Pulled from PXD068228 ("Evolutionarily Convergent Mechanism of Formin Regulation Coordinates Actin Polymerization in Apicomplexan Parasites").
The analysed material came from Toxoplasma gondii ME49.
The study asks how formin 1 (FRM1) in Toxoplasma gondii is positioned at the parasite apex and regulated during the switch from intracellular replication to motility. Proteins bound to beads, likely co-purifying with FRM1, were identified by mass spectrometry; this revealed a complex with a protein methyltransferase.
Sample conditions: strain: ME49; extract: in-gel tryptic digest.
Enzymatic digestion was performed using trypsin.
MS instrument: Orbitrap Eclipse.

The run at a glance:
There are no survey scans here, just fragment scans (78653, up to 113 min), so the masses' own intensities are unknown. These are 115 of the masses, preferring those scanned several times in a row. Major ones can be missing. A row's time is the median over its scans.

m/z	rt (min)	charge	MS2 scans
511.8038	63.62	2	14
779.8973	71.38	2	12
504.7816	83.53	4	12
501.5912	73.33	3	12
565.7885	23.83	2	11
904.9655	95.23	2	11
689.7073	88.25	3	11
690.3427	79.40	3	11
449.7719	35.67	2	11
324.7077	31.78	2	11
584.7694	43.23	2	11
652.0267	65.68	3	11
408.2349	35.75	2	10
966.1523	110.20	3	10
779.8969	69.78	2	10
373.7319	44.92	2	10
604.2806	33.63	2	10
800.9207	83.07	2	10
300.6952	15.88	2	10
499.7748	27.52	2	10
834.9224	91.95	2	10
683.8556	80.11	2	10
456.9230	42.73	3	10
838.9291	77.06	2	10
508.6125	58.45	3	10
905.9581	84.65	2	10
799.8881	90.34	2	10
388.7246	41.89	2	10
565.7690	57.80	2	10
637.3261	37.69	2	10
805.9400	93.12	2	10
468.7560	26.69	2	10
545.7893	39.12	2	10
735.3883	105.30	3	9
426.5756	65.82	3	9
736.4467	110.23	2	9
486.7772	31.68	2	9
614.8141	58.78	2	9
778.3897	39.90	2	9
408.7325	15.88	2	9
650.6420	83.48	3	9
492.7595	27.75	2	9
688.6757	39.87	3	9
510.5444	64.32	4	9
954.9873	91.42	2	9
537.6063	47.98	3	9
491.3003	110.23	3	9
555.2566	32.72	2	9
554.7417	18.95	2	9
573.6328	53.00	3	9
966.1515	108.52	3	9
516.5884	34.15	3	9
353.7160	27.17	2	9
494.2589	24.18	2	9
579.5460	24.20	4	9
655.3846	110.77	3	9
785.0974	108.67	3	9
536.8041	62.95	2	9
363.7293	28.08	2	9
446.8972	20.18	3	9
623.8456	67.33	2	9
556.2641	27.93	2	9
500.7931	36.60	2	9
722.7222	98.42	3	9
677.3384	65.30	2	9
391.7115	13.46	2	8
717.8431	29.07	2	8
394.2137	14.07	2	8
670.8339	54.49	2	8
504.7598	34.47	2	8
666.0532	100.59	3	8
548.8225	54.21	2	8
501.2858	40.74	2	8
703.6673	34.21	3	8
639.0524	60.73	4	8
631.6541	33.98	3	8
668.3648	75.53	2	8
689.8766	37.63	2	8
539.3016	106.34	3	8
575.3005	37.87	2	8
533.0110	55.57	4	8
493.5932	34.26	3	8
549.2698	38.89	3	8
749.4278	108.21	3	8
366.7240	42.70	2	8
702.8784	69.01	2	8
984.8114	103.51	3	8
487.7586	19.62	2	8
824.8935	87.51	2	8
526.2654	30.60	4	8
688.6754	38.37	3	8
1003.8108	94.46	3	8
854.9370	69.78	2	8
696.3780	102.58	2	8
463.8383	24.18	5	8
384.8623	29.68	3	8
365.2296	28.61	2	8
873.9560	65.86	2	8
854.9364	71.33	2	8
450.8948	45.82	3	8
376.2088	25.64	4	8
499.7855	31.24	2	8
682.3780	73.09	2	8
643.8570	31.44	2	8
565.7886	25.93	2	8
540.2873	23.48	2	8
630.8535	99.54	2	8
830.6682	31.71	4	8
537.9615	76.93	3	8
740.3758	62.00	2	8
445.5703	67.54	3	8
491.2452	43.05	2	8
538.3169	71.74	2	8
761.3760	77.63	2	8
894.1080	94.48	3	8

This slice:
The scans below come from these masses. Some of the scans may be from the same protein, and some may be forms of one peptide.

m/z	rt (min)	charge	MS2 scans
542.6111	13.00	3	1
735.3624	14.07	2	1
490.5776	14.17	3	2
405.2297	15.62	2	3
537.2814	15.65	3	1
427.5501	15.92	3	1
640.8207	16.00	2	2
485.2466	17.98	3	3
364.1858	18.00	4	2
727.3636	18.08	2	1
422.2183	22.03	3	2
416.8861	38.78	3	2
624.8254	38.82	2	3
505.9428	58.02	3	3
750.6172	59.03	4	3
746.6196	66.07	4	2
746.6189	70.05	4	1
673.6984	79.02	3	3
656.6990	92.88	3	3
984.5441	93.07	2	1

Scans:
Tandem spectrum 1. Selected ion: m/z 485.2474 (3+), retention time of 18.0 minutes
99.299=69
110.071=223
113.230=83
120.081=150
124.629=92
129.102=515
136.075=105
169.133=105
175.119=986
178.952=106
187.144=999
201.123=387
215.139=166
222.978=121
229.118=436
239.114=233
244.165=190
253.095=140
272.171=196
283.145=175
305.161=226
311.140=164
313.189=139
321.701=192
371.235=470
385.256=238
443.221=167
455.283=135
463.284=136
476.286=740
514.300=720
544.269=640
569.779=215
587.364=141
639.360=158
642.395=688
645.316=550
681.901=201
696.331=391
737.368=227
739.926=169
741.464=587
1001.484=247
Shortlist:
- TLTHDQITTMHR (confidence 99%)
From: Rhoptry metalloprotease toxolysin TLN1 (TLN1, S8G9G0)
Assigned peaks:
mz,ion
110.071,H immonium
175.119,y1
187.144,a2
215.139,b2
443.221,y3
544.269,y4
569.779,y9++
645.316,y5
696.331,b6
1001.484,y8

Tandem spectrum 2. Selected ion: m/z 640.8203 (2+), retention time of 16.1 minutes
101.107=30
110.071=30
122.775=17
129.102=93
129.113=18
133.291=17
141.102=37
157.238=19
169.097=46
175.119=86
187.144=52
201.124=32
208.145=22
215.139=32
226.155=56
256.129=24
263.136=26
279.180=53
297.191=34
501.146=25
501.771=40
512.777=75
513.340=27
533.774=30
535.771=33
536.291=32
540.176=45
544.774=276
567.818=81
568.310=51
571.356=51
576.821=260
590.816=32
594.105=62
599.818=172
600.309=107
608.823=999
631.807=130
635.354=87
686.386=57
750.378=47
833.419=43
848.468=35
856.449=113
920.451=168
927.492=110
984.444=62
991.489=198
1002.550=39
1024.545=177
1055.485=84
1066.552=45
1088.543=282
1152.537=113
Shortlist:
- KPASM[+15.9949]DVTLM[+15.9949]R (confidence 99%)
From: Rhoptry metalloprotease toxolysin TLN1 (TLN1, S8G9G0)
Assigned peaks:
mz,ion
101.107,a1
129.113,R immonium
175.119,y1
208.145,b2-H2O
226.155,b2
279.180,b3-H2O
297.191,b3
536.291,y4
571.356,y5-CH4SO
608.823,p-CH4SO++
631.807,p-H2O++
635.354,y5
686.386,y6-CH4SO
750.378,y6
833.419,y7-CH4SO
920.451,y8-CH4SO
984.444,y8
991.489,y9-CH4SO
1055.485,y9
1088.543,y10-CH4SO
1152.537,y10

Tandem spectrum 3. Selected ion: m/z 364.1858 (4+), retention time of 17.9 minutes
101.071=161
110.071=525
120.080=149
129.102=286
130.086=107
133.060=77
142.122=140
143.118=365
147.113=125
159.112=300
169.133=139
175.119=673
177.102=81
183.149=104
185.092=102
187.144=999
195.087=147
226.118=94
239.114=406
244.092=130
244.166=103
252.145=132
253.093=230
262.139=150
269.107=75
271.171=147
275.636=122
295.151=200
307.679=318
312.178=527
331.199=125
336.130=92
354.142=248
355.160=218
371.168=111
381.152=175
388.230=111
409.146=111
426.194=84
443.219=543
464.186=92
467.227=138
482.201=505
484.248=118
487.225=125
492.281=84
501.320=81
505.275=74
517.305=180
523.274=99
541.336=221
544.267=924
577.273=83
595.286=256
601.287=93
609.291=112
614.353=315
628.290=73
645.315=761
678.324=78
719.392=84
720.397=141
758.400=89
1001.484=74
Same neutral mass as scan 1, at another charge and at about the same time. Recurring here: that scan's y1, y3, y4, y5 and y8.
Shortlist:
- TLTHDQITTMHR (confidence 99%)
From: Rhoptry metalloprotease toxolysin TLN1 (TLN1, S8G9G0)
Assigned peaks:
mz,ion
101.071,Q immonium
110.071,H immonium
175.119,y1
187.144,a2
239.114,internal TH
244.092,internal DQ
253.093,internal HD
269.107,internal MH
275.636,b5-H2O++
295.151,y2-NH3
312.178,y2
336.130,internal THD-H2O
354.142,internal THD
381.152,internal HDQ
426.194,y3-NH3
443.219,y3
467.227,internal LTHD
482.201,internal THDQ
544.267,y4
628.290,y5-NH3
645.315,y5
678.324,b6-H2O
758.400,y6
1001.484,y8

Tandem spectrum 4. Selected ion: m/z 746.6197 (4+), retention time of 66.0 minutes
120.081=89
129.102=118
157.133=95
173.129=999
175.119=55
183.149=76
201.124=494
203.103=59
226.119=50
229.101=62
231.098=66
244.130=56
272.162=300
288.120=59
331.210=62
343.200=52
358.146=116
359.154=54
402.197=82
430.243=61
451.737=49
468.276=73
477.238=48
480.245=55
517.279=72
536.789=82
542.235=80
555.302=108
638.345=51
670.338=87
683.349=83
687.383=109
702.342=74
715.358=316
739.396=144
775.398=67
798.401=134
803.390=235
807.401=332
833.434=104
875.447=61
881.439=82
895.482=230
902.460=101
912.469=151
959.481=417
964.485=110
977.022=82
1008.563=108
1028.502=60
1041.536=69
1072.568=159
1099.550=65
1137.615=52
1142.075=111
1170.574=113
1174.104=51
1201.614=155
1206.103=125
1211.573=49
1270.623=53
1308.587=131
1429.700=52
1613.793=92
Shortlist:
- SLAATEGASDEKPIPSPMELGVTM[+15.9949]SHGVR (confidence 99%)
From: Rhoptry metalloprotease toxolysin TLN1 (TLN1, S8G9G0)
Assigned peaks:
mz,ion
173.129,a2
175.119,y1
201.124,b2
203.103,internal TE-CO
226.119,internal AAT-H2O
229.101,internal PM
231.098,internal TE
244.130,internal AAT
272.162,b3
288.120,internal TEG
331.210,y3
343.200,b4
358.146,internal PME
402.197,y7++
451.737,y8++
468.276,y4
477.238,y13+++
480.245,y9++
536.789,y10++
542.235,internal PSPME
555.302,y5
638.345,y6-CH4SO
683.349,b8-H2O
702.342,y6
715.358,y13++
739.396,y7-CH4SO
775.398,y15-CH4SO++
798.401,y15-H2O++
803.390,y7
807.401,y15++
895.482,y9-CH4SO
902.460,y8
912.469,y17++
959.481,y9
1008.563,y10-CH4SO
1072.568,y10
1137.615,y11-CH4SO
1142.075,y21++
1174.104,y23-CH4SO++
1201.614,y11
1206.103,y23++
1270.623,y24++
1429.700,y13
1613.793,y15

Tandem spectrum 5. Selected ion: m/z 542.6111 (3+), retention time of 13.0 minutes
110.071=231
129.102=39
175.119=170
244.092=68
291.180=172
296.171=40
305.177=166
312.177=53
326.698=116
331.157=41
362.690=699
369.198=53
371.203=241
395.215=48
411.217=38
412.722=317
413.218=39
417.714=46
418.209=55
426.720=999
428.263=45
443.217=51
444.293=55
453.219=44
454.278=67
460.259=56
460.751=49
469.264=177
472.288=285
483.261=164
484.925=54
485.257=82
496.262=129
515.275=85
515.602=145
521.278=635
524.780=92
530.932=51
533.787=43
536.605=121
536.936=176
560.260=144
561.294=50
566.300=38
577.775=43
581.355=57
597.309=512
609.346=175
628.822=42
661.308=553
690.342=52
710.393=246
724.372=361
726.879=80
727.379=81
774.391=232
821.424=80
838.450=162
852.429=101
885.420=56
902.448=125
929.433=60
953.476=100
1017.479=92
Shortlist:
- RTLTHDQITTM[+15.9949]HR (confidence 99%)
From: Rhoptry metalloprotease toxolysin TLN1 (TLN1, S8G9G0)
Assigned peaks:
mz,ion
110.071,H immonium
175.119,y1
244.092,internal DQ
296.171,b5-H2O++
305.177,b5++
312.177,y2
331.157,y5++
362.690,b6++
395.215,y3-CH4SO
417.714,b7-H2O++
418.209,b7-NH3++
426.720,b7++
443.217,y7-NH3++
444.293,a4
454.278,b4-H2O
472.288,b4
483.261,b8++
496.262,y4-CH4SO
521.278,p-CH4SO+++
524.780,b9-H2O++
533.787,b9++
536.605,p-H2O+++
536.936,p-NH3+++
560.260,y4
577.775,y9++
581.355,a5
597.309,y5-CH4SO
609.346,b5
661.308,y5
710.393,y6-CH4SO
724.372,b6
774.391,y6
838.450,y7-CH4SO
852.429,b7
885.420,y7-NH3
902.448,y7
953.476,y8-CH4SO
1017.479,y8

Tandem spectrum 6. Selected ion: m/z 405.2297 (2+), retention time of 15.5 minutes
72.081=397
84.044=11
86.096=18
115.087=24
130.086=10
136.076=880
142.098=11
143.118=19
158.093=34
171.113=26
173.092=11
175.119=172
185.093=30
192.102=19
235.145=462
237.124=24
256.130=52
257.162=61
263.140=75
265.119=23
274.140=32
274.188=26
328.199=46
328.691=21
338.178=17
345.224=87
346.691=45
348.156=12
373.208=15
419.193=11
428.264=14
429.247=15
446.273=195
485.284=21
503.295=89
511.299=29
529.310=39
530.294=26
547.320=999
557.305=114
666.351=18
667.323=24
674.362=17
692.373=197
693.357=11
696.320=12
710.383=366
Shortlist:
- VYTTAVR (confidence 99%)
From: Rhoptry metalloprotease toxolysin TLN1 (TLN1, S8G9G0)
Assigned peaks:
mz,ion
72.081,V immonium
136.076,Y immonium
143.118,internal AV-CO
158.093,y1-NH3
171.113,internal AV
173.092,internal TA
175.119,y1
235.145,a2
237.124,internal YT-CO
256.130,internal TTA-H2O
257.162,y2-NH3
263.140,b2
265.119,internal YT
274.140,internal TTA
274.188,y2
328.199,y3-NH3
345.224,y3
346.691,y6-H2O++
373.208,internal TTAV
428.264,y4-H2O
429.247,y4-NH3
446.273,y4
529.310,y5-H2O
530.294,y5-NH3
547.320,y5
692.373,y6-H2O
693.357,y6-NH3
710.383,y6

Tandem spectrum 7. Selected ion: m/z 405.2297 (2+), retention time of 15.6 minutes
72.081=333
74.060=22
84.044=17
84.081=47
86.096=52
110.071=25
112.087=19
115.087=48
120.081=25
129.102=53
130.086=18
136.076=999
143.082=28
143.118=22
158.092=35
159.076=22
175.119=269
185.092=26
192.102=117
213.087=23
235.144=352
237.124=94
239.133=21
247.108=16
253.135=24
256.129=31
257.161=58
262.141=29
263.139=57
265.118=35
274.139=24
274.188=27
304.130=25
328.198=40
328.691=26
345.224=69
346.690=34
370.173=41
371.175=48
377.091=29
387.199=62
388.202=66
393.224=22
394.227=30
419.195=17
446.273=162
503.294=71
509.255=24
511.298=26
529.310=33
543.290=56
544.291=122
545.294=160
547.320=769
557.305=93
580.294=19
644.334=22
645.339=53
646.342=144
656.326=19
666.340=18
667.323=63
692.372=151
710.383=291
Same precursor as scan 6 and at about the same time. Shared peaks include scan 6's b2, y1, y2, y3, y4, y5 and y6.
Shortlist:
- VYTTAVR (confidence 99%)
From: Rhoptry metalloprotease toxolysin TLN1 (TLN1, S8G9G0)
Assigned peaks:
mz,ion
72.081,V immonium
74.060,T immonium
112.087,R-NH3 immonium
136.076,Y immonium
158.092,y1-NH3
175.119,y1
235.144,a2
237.124,internal YT-CO
247.108,internal YT-H2O
256.129,internal TTA-H2O
257.161,y2-NH3
263.139,b2
265.118,internal YT
274.139,internal TTA
274.188,y2
328.198,y3-NH3
345.224,y3
346.690,y6-H2O++
446.273,y4
529.310,y5-H2O
547.320,y5
692.372,y6-H2O
710.383,y6

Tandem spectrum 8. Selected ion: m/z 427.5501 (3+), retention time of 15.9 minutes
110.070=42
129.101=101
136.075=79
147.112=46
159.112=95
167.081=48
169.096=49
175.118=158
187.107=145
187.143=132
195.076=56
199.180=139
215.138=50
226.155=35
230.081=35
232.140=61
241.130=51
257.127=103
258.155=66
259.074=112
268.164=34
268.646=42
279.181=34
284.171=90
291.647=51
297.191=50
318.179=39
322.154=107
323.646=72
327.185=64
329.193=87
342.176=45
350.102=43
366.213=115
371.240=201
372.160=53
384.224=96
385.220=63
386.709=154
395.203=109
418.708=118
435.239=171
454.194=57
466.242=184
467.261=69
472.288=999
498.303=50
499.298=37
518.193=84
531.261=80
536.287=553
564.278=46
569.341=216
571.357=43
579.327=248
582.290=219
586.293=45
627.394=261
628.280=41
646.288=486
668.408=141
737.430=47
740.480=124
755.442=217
Same neutral mass as scan 2, at another charge and at about the same time. The peaks in common include scan 2's b2, b3, y1 and y4.
Shortlist:
- KPASM[+15.9949]DVTLM[+15.9949]R (confidence 99%)
From: Rhoptry metalloprotease toxolysin TLN1 (TLN1, S8G9G0)
Assigned peaks:
mz,ion
175.118,y1
226.155,b2
257.127,b5-H2O++
258.155,y2-CH4SO
268.646,y4++
279.181,b3-H2O
297.191,b3
318.179,y5++
322.154,y2
323.646,b6++
350.102,internal SM[+15.9949]D
366.213,b4-H2O
371.240,y3-CH4SO
384.224,b4
435.239,y3
467.261,b5-CH4SO
472.288,y4-CH4SO
518.193,internal PASM[+15.9949]D
531.261,b5
536.287,y4
571.357,y5-CH4SO
582.290,b6-CH4SO
628.280,b6-H2O
646.288,b6
Probably co-isolated: VSVALTHK, charge 2, m/z 427.76; its peaks: y1 147.112, b2 187.107, y2 284.171, y3 385.220, y4 498.303, y5 569.341, y6 668.408, y7 755.442

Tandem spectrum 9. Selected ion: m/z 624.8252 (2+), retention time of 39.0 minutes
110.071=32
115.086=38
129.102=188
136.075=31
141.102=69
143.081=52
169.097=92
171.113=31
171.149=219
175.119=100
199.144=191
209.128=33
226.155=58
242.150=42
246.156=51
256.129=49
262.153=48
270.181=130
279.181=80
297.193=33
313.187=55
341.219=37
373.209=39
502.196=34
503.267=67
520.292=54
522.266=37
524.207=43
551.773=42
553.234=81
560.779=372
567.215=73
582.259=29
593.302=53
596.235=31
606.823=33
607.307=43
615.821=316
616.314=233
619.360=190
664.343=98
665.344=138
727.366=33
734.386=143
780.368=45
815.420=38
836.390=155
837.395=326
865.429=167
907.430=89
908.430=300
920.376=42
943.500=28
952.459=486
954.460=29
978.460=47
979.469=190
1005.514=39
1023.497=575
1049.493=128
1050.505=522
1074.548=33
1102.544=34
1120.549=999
Against scan 2, the neutral mass is about 31.99 Da lighter. The peaks in common include that scan's b2, b3 and y1. Moved by the same mass: that scan's y8 to 952.459, y9 to 1023.497, y10 to 1120.549.
Shortlist:
- KPASMDVTLMR (confidence 99%)
From: Rhoptry metalloprotease toxolysin TLN1 (TLN1, S8G9G0)
Assigned peaks:
mz,ion
141.102,internal PA-CO
169.097,internal PA
175.119,y1
209.128,b2-NH3
226.155,b2
256.129,internal PAS
279.181,b3-H2O
297.193,b3
502.196,internal PASMD
503.267,y4-NH3
520.292,y4
551.773,y10-H2O++
560.779,y10++
615.821,p-H2O++
616.314,p-NH3++
619.360,y5
734.386,y6
865.429,y7
943.500,b9
952.459,y8
1023.497,y9
1102.544,y10-H2O
1120.549,y10
Probably co-isolated: VVAAAGDAAFEAR, charge 2, m/z 624.32; its peaks: b2 199.144, y2 246.156, b3 270.181, b4 341.219, y4 522.266, y5 593.302, y6 664.343, y8 836.390, y9 907.430, y10 978.460

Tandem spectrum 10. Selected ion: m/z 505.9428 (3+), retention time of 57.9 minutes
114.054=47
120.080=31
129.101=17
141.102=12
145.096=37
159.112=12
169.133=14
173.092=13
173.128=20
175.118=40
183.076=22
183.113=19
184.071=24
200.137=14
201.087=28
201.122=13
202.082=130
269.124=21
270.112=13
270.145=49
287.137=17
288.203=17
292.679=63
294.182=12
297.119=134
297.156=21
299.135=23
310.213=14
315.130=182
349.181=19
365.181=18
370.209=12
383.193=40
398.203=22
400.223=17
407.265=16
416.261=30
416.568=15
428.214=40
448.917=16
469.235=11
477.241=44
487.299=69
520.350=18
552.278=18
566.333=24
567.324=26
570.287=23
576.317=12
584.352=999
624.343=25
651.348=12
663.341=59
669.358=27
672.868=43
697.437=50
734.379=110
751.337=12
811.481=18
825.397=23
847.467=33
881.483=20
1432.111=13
Shortlist:
- VTAPSNVLASVQSSR (confidence 90%)
From: Rhoptry metalloprotease toxolysin TLN1 (TLN1, S8G9G0)
Assigned peaks:
mz,ion
173.128,a2
175.118,y1
183.113,b2-H2O
201.122,b2
349.181,y3
477.241,y4
552.278,b6-H2O
570.287,b6
576.317,y5
651.348,b7-H2O
663.341,y6
669.358,b7
734.379,y7
847.467,y8

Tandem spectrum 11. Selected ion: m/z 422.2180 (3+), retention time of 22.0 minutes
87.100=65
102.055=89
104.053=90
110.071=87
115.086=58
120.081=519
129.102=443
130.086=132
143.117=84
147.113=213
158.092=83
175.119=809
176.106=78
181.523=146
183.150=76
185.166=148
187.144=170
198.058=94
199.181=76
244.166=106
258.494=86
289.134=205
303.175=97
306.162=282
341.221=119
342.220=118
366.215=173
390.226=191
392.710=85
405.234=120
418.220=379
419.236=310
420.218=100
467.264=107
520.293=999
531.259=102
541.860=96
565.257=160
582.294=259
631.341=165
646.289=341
Relative to scan 8, this peptide measures about 16.00 Da lighter. Shared peaks include that scan's b5, b6 and y1. Shifted by that mass: scan 8's y2 to 306.162, y4 to 520.293.
Shortlist:
- KPASM[+15.9949]DVTLMR (confidence 99%)
From: Rhoptry metalloprotease toxolysin TLN1 (TLN1, S8G9G0)
Assigned peaks:
mz,ion
104.053,M immonium
158.092,y1-NH3
175.119,y1
289.134,y2-NH3
306.162,y2
366.215,b4-H2O
467.264,b5-CH4SO
520.293,y4
531.259,b5
646.289,b6

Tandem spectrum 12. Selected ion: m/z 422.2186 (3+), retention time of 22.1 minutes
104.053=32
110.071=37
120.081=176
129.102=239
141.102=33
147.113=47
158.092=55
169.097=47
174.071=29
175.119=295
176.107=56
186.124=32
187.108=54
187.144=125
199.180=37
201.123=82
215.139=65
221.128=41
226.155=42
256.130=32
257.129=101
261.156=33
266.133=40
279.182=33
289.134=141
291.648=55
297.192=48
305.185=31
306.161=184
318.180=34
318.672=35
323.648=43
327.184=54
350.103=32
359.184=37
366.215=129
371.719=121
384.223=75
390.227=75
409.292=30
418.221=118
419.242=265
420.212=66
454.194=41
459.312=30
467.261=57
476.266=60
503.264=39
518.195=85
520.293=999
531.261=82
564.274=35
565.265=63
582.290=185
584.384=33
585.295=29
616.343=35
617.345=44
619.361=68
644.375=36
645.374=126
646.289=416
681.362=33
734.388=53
Same precursor as scan 11 and at about the same time. Shared peaks include that scan's b5, b6, y1, y2 and y4.
Shortlist:
- KPASM[+15.9949]DVTLMR (confidence 99%)
From: Rhoptry metalloprotease toxolysin TLN1 (TLN1, S8G9G0)
Assigned peaks:
mz,ion
104.053,M immonium
141.102,internal PA-CO
158.092,y1-NH3
169.097,internal PA
175.119,y1
187.144,internal TL-CO
201.123,internal VT
215.139,internal TL
226.155,b2
256.130,internal PAS
257.129,b5-H2O++
266.133,b5++
279.182,b3-H2O
289.134,y2-NH3
297.192,b3
306.161,y2
323.648,b6++
350.103,internal SM[+15.9949]D
359.184,y6-NH3++
366.215,b4-H2O
384.223,b4
419.242,y3
467.261,b5-CH4SO
503.264,y4-NH3
518.195,internal PASM[+15.9949]D
520.293,y4
531.261,b5
582.290,b6-CH4SO
619.361,y5
646.289,b6
681.362,b7-CH4SO
734.388,y6

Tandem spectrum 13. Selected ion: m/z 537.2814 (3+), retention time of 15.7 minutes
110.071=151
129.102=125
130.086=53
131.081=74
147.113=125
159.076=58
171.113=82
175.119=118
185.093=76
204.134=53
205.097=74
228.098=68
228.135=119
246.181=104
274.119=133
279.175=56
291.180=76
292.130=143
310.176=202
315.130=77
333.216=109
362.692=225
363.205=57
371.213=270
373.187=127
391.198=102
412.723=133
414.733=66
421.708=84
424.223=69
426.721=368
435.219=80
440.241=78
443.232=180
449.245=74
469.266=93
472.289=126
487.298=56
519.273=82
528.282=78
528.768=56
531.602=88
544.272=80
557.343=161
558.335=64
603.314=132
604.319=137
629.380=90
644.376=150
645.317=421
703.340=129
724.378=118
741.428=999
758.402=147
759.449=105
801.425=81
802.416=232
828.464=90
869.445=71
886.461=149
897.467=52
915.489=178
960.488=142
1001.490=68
Against scan 5, this peptide measures about 15.99 Da lighter. Shared peaks include that scan's b4, b6, b6++, b7++ and y1. Shifted by that mass: that scan's y4 to 544.272, y5 to 645.317, y6 to 758.402, y7 to 886.461, y8 to 1001.490.
Shortlist:
- RTLTHDQITTMHR (confidence 99%)
From: Rhoptry metalloprotease toxolysin TLN1 (TLN1, S8G9G0)
Assigned peaks:
mz,ion
110.071,H immonium
175.119,y1
228.135,b4-NH3++
362.692,b6++
426.721,b7++
435.219,y7-NH3++
472.289,b4
531.602,p-NH3+++
544.272,y4
645.317,y5
724.378,b6
758.402,y6
886.461,y7
1001.490,y8

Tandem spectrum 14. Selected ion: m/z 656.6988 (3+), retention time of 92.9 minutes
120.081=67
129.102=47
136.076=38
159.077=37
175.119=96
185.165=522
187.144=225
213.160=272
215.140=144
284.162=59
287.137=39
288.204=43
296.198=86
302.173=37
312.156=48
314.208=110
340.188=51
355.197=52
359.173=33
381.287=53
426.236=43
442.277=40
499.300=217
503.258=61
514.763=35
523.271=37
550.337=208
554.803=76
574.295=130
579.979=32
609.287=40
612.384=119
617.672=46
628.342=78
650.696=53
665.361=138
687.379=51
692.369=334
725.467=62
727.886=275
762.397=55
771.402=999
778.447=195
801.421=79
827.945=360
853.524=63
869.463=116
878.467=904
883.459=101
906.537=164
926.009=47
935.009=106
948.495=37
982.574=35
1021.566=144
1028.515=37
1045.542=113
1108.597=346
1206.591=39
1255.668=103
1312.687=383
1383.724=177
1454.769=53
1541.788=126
Shortlist:
- VLTLSAAGFSDKLDYVLR (confidence 99%)
From: Rhoptry metalloprotease toxolysin TLN1 (TLN1, S8G9G0)
Assigned peaks:
mz,ion
120.081,F immonium
136.076,Y immonium
159.077,internal SA
175.119,y1
185.165,a2
187.144,internal LT-CO
213.160,b2
215.140,internal LT
284.162,internal TLS-H2O
287.137,internal SAAG
288.204,y2
296.198,b3-H2O
302.173,internal TLS
314.208,b3
550.337,y4
554.803,y9++
628.342,y10++
650.696,p-H2O+++
665.361,y5
692.369,y12++
727.886,y13++
762.397,y14-H2O++
771.402,y14++
778.447,y6
827.945,y15++
869.463,y16-H2O++
878.467,y16++
906.537,y7
926.009,y17-H2O++
935.009,y17++
1021.566,y8
1108.597,y9
1255.668,y10
1312.687,y11
1383.724,y12
1454.769,y13
1541.788,y14

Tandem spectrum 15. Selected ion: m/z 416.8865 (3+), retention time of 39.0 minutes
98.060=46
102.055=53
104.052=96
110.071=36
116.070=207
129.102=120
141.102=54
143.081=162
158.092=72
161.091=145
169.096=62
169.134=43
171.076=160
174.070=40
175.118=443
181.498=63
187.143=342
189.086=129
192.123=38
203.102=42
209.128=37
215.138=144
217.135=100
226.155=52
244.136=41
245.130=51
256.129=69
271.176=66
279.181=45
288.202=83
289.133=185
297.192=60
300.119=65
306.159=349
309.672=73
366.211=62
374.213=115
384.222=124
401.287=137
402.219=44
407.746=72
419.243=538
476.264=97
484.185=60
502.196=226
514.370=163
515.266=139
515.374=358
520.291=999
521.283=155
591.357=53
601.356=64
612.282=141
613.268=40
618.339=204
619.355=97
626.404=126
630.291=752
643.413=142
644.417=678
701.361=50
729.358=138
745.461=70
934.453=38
The same neutral mass as scan 9, in a different charge state and at about the same time. Shared peaks include scan 9's b2, b3, y1, y4 and y5.
Shortlist:
- KPASMDVTLMR (confidence 99%)
From: Rhoptry metalloprotease toxolysin TLN1 (TLN1, S8G9G0)
Assigned peaks:
mz,ion
104.052,M immonium
141.102,internal PA-CO
158.092,y1-NH3
169.096,internal PA
175.118,y1
187.143,internal TL-CO
209.128,b2-NH3
215.138,internal TL
217.135,internal LM-CO
226.155,b2
245.130,internal LM
256.129,internal PAS
279.181,b3-H2O
289.133,y2-NH3
297.192,b3
306.159,y2
366.211,b4-H2O
384.222,b4
402.219,y3-NH3
419.243,y3
502.196,internal PASMD
515.266,b5
520.291,y4
612.282,b6-H2O
613.268,b6-NH3
619.355,y5
630.291,b6
701.361,a7
729.358,b7
934.453,y8-H2O

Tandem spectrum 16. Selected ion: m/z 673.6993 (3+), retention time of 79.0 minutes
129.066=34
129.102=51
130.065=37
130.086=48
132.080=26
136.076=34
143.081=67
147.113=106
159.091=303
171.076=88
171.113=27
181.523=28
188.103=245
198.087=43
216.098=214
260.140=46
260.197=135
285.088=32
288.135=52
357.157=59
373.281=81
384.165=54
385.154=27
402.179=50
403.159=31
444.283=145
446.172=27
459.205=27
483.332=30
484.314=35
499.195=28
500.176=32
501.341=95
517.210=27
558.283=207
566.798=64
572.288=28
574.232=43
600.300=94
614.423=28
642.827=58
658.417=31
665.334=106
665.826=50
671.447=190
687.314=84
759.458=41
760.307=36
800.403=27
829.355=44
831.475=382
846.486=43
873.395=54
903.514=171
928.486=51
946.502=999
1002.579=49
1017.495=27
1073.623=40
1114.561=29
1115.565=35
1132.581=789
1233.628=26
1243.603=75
Shortlist:
- AGM[+15.9949]SLGLGSGVAVGSTTLPTVK (confidence 90%)
From: Rhoptry metalloprotease toxolysin TLN1 (TLN1, S8G9G0)
Assigned peaks:
mz,ion
129.066,b2
129.102,y1-H2O
130.086,y1-NH3
147.113,y1
444.283,y4
658.417,y6
759.458,y7
846.486,y8
903.514,y9
1002.579,y10
1017.495,b12
1073.623,y11

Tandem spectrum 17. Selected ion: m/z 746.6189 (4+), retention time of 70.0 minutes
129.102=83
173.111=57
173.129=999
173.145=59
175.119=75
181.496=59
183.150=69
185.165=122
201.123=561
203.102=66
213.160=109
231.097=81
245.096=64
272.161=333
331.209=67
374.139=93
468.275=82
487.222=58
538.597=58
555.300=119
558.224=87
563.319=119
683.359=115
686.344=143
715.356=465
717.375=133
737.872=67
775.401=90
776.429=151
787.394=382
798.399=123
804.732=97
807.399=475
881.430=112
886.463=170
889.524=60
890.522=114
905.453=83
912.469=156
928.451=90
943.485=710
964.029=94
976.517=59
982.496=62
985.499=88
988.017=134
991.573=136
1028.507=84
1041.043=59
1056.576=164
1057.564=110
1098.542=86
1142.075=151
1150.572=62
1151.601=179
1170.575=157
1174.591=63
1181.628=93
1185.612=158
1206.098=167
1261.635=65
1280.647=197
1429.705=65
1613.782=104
The same precursor as scan 4, but 4 min later. A modification may sit on another residue here, which would move the fragments between the two sites. The peaks in common include that scan's y5, y13, y13++, y15, y15++, y17++, y21++ and y23++.
Shortlist:
- SLAATEGASDEKPIPSPM[+15.9949]ELGVTMSHGVR (confidence 99%)
From: Rhoptry metalloprotease toxolysin TLN1 (TLN1, S8G9G0)
Assigned peaks:
mz,ion
173.129,a2
175.119,y1
201.123,b2
231.097,internal TE
245.096,internal PM[+15.9949]
272.161,b3
331.209,y3
374.139,internal PM[+15.9949]E
468.275,y4
538.597,y15+++
555.300,y5
558.224,internal PSPM[+15.9949]E
683.359,y13-CH4SO++
686.344,y6
715.356,y13++
775.401,y15-CH4SO++
787.394,y7
798.399,y15-H2O++
807.399,y15++
886.463,y8
912.469,y17++
928.451,y27+++
943.485,y9
976.517,y18++
1041.043,y19++
1056.576,y10
1098.542,y20++
1142.075,y21++
1185.612,y11
1206.098,y23++
1261.635,y24-H2O++
1429.705,y13
1613.782,y15

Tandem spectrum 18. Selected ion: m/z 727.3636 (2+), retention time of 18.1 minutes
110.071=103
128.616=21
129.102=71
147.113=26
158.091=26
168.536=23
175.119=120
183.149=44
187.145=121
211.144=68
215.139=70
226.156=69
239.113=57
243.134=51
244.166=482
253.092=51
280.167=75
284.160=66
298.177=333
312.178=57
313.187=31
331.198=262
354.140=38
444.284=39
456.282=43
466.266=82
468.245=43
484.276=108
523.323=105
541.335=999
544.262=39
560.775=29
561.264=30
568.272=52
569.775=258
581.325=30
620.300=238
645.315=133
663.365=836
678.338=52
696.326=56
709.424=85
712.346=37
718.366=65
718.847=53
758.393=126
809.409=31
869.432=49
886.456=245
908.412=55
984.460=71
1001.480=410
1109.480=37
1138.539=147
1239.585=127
Same neutral mass as scan 3, at another charge and at about the same time. Recurring here: that scan's y1, y2, y4, y5, y6 and y8.
Shortlist:
- TLTHDQITTMHR (confidence 99%)
From: Rhoptry metalloprotease toxolysin TLN1 (TLN1, S8G9G0)
Assigned peaks:
mz,ion
110.071,H immonium
158.091,y1-NH3
175.119,y1
187.145,a2
215.139,b2
239.113,internal TH
253.092,internal HD
298.177,b3-H2O
312.178,y2
354.140,internal THD
544.262,y4
560.775,y9-H2O++
561.264,y9-NH3++
568.272,b5
569.775,y9++
620.300,y10++
645.315,y5
696.326,b6
718.366,p-H2O++
718.847,p-NH3++
758.393,y6
809.409,b7
869.432,y7-NH3
886.456,y7
984.460,y8-NH3
1001.480,y8
1138.539,y9
1239.585,y10

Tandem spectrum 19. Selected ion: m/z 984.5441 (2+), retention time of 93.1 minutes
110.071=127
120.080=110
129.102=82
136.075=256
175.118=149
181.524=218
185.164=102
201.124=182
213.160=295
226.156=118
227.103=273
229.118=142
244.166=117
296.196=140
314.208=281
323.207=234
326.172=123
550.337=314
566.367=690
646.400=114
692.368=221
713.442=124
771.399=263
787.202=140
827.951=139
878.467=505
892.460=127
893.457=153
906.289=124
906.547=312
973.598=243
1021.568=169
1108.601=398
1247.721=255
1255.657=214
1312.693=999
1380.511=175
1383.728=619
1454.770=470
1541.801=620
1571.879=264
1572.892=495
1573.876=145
The same neutral mass as scan 14, in a different charge state and at about the same time. The peaks in common include scan 14's y11, y12, y12++, y13, y14, y14++, y15++ and y16++.
Shortlist:
- VLTLSAAGFSDKLDYVLR (confidence 99%)
From: Rhoptry metalloprotease toxolysin TLN1 (TLN1, S8G9G0)
Assigned peaks:
mz,ion
120.080,F immonium
136.075,Y immonium
175.118,y1
185.164,a2
201.124,internal LS
213.160,b2
229.118,internal LD
296.196,b3-H2O
314.208,b3
550.337,y4
692.368,y12++
771.399,y14++
827.951,y15++
878.467,y16++
906.547,y7
1021.568,y8
1108.601,y9
1255.657,y10
1312.693,y11
1383.728,y12
1454.770,y13
1541.801,y14

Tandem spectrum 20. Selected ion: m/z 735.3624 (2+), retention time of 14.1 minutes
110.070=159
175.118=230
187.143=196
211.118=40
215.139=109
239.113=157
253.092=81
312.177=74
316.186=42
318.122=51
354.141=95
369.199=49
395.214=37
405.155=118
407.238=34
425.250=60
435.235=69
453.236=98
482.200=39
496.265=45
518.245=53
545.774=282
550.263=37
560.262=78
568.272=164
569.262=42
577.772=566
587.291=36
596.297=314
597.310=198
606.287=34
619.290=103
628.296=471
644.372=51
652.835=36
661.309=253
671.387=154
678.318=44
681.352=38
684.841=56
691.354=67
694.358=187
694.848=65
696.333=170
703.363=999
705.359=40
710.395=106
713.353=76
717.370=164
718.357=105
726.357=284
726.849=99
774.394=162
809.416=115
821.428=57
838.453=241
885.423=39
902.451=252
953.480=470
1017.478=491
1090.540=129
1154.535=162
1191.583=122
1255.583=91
Relative to scan 1, this peptide measures about 15.99 Da heavier. Recurring here: scan 1's b2, b6 and y1. Shifted by that mass, divided by the ion's charge: scan 1's y4 to 560.262, y5 to 661.309, y8 to 1017.478, y9++ to 577.772.
Shortlist:
- TLTHDQITTM[+15.9949]HR (confidence 99%)
From: Rhoptry metalloprotease toxolysin TLN1 (TLN1, S8G9G0)
Assigned peaks:
mz,ion
110.070,H immonium
175.118,y1
187.143,a2
211.118,internal TH-CO
215.139,b2
239.113,internal TH
253.092,internal HD
312.177,y2
316.186,b3
354.141,internal THD
395.214,y3-CH4SO
435.235,b4-H2O
482.200,internal THDQ
496.265,y4-CH4SO
545.774,y9-CH4SO++
550.263,b5-H2O
560.262,y4
568.272,b5
569.262,y9-NH3++
577.772,y9++
596.297,y10-CH4SO++
597.310,y5-CH4SO
619.290,y10-H2O++
628.296,y10++
652.835,y11-CH4SO++
661.309,y5
678.318,b6-H2O
684.841,y11++
696.333,b6
703.363,p-CH4SO++
710.395,y6-CH4SO
726.357,p-H2O++
726.849,p-NH3++
774.394,y6
809.416,b7
838.453,y7-CH4SO
885.423,y7-NH3
902.451,y7
953.480,y8-CH4SO
1017.478,y8
1090.540,y9-CH4SO
1154.535,y9
1191.583,y10-CH4SO
1255.583,y10

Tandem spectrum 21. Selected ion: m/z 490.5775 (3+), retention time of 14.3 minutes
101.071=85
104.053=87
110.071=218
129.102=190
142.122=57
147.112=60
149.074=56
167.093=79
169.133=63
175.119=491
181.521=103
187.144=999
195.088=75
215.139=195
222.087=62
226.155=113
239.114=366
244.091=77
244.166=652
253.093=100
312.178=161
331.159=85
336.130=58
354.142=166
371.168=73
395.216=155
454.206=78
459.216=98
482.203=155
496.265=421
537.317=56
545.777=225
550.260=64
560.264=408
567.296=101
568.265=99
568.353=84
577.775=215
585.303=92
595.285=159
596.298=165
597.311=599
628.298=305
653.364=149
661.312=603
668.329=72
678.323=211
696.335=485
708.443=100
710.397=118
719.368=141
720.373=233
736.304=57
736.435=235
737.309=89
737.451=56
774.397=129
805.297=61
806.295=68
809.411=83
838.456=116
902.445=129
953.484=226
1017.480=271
The same neutral mass as scan 20, in a different charge state and at about the same time. Recurring here: that scan's y2, y4, y5, y6, y7, y8, y9++ and y10++.
Shortlist:
- TLTHDQITTM[+15.9949]HR (confidence 99%)
From: Rhoptry metalloprotease toxolysin TLN1 (TLN1, S8G9G0)
Assigned peaks:
mz,ion
101.071,Q immonium
104.053,M immonium
110.071,H immonium
175.119,y1
187.144,a2
215.139,b2
239.114,internal TH
244.091,internal DQ
253.093,internal HD
312.178,y2
331.159,y5++
336.130,internal THD-H2O
354.142,internal THD
395.216,y3-CH4SO
459.216,y3
482.203,internal THDQ
496.265,y4-CH4SO
545.777,y9-CH4SO++
550.260,b5-H2O
560.264,y4
577.775,y9++
596.298,y10-CH4SO++
597.311,y5-CH4SO
628.298,y10++
661.312,y5
678.323,b6-H2O
696.335,b6
710.397,y6-CH4SO
774.397,y6
809.411,b7
838.456,y7-CH4SO
902.445,y7
953.484,y8-CH4SO
1017.480,y8

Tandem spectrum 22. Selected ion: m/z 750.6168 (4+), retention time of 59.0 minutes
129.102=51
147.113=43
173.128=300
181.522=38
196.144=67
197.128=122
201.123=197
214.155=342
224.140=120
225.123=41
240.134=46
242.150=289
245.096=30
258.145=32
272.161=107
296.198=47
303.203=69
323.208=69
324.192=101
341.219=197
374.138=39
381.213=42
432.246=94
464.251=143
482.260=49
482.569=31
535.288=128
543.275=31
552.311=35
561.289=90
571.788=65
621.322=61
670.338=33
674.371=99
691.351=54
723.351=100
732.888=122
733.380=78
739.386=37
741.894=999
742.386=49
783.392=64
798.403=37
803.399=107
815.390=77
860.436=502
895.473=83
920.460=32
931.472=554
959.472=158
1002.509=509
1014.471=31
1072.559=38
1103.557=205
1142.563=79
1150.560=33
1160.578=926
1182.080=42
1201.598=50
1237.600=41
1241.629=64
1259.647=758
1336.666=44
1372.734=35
Relative to scan 4, this peptide measures about 15.99 Da heavier. The peaks in common include that scan's b2, b3, y9, y10 and y11. Moved by the same mass, divided by the ion's charge: that scan's y13++ to 723.351, y13+++ to 482.569, y15++ to 815.390, y17++ to 920.460.
Shortlist:
- SLAATEGASDEKPIPSPM[+15.9949]ELGVTM[+15.9949]SHGVR (confidence 90%)
From: Rhoptry metalloprotease toxolysin TLN1 (TLN1, S8G9G0)
Assigned peaks:
mz,ion
173.128,a2
201.123,b2
272.161,b3
482.569,y13+++
691.351,y13-CH4SO++
723.351,y13++
739.386,y7-CH4SO
783.392,y15-CH4SO++
815.390,y15++
895.473,y9-CH4SO
920.460,y17++
959.472,y9
1072.559,y10
1201.598,y11
Probably co-isolated: QLVGTAAGEIEEGVK, charge 2, m/z 750.90; its peaks: y1 147.113, b2 242.150, y3 303.203, b3 341.219, y4 432.246, y5 561.289, y6 674.371, y8 860.436, y9 931.472, y10 1002.509, y11 1103.557, y12 1160.578, y13 1259.647, y14 1372.734

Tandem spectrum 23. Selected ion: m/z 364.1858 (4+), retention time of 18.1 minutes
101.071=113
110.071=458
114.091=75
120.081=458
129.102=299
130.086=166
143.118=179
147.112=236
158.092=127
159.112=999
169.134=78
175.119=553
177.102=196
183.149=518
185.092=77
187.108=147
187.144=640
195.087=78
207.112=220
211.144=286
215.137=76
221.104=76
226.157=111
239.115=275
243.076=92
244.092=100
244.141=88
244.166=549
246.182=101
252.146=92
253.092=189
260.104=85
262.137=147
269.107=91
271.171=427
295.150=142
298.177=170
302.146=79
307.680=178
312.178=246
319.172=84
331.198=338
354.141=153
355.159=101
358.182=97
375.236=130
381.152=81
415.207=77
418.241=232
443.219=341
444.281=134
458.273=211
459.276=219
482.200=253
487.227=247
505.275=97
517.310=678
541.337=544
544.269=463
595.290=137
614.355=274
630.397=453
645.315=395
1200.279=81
Same precursor as scan 3 and at about the same time. The peaks in common include that scan's y1, y2, y3, y4 and y5.
Shortlist:
- TLTHDQITTMHR (confidence 99%)
From: Rhoptry metalloprotease toxolysin TLN1 (TLN1, S8G9G0)
Assigned peaks:
mz,ion
101.071,Q immonium
110.071,H immonium
158.092,y1-NH3
175.119,y1
187.144,a2
215.137,b2
295.150,y2-NH3
298.177,b3-H2O
312.178,y2
354.141,internal THD
381.152,internal HDQ
443.219,y3
482.200,internal THDQ
544.269,y4
645.315,y5

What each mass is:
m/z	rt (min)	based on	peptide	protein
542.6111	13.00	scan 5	RTLTHDQITTM[+15.9949]HR	TLN1
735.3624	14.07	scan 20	TLTHDQITTM[+15.9949]HR	TLN1
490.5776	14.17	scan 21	TLTHDQITTM[+15.9949]HR	TLN1
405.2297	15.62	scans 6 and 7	VYTTAVR	TLN1
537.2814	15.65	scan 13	RTLTHDQITTMHR	TLN1
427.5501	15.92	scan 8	KPASM[+15.9949]DVTLM[+15.9949]R	TLN1
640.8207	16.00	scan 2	KPASM[+15.9949]DVTLM[+15.9949]R	TLN1
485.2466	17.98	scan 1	TLTHDQITTMHR	TLN1
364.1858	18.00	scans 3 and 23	TLTHDQITTMHR	TLN1
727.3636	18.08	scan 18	TLTHDQITTMHR	TLN1
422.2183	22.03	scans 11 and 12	KPASM[+15.9949]DVTLMR	TLN1
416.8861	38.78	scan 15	KPASMDVTLMR	TLN1
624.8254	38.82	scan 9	KPASMDVTLMR	TLN1
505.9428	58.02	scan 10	VTAPSNVLASVQSSR	TLN1
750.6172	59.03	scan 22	SLAATEGASDEKPIPSPM[+15.9949]ELGVTM[+15.9949]SHGVR	TLN1
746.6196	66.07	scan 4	SLAATEGASDEKPIPSPMELGVTM[+15.9949]SHGVR	TLN1
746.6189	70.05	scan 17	SLAATEGASDEKPIPSPM[+15.9949]ELGVTMSHGVR	TLN1
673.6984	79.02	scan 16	AGM[+15.9949]SLGLGSGVAVGSTTLPTVK	TLN1
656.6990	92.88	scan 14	VLTLSAAGFSDKLDYVLR	TLN1
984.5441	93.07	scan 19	VLTLSAAGFSDKLDYVLR	TLN1

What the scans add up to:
- Scans 1, 2, 3, 4, 5, 6, 7, 8, 9, 10, 11, 12, 13, 14, 15, 16, 17, 18, 19, 20, 21, 22 and 23: 8 peptides of Rhoptry metalloprotease toxolysin TLN1 (TLN1, S8G9G0). These scans cover residues 662-683, 687-704, 709-737, 744-765 and 775-798 of its 1645 residues.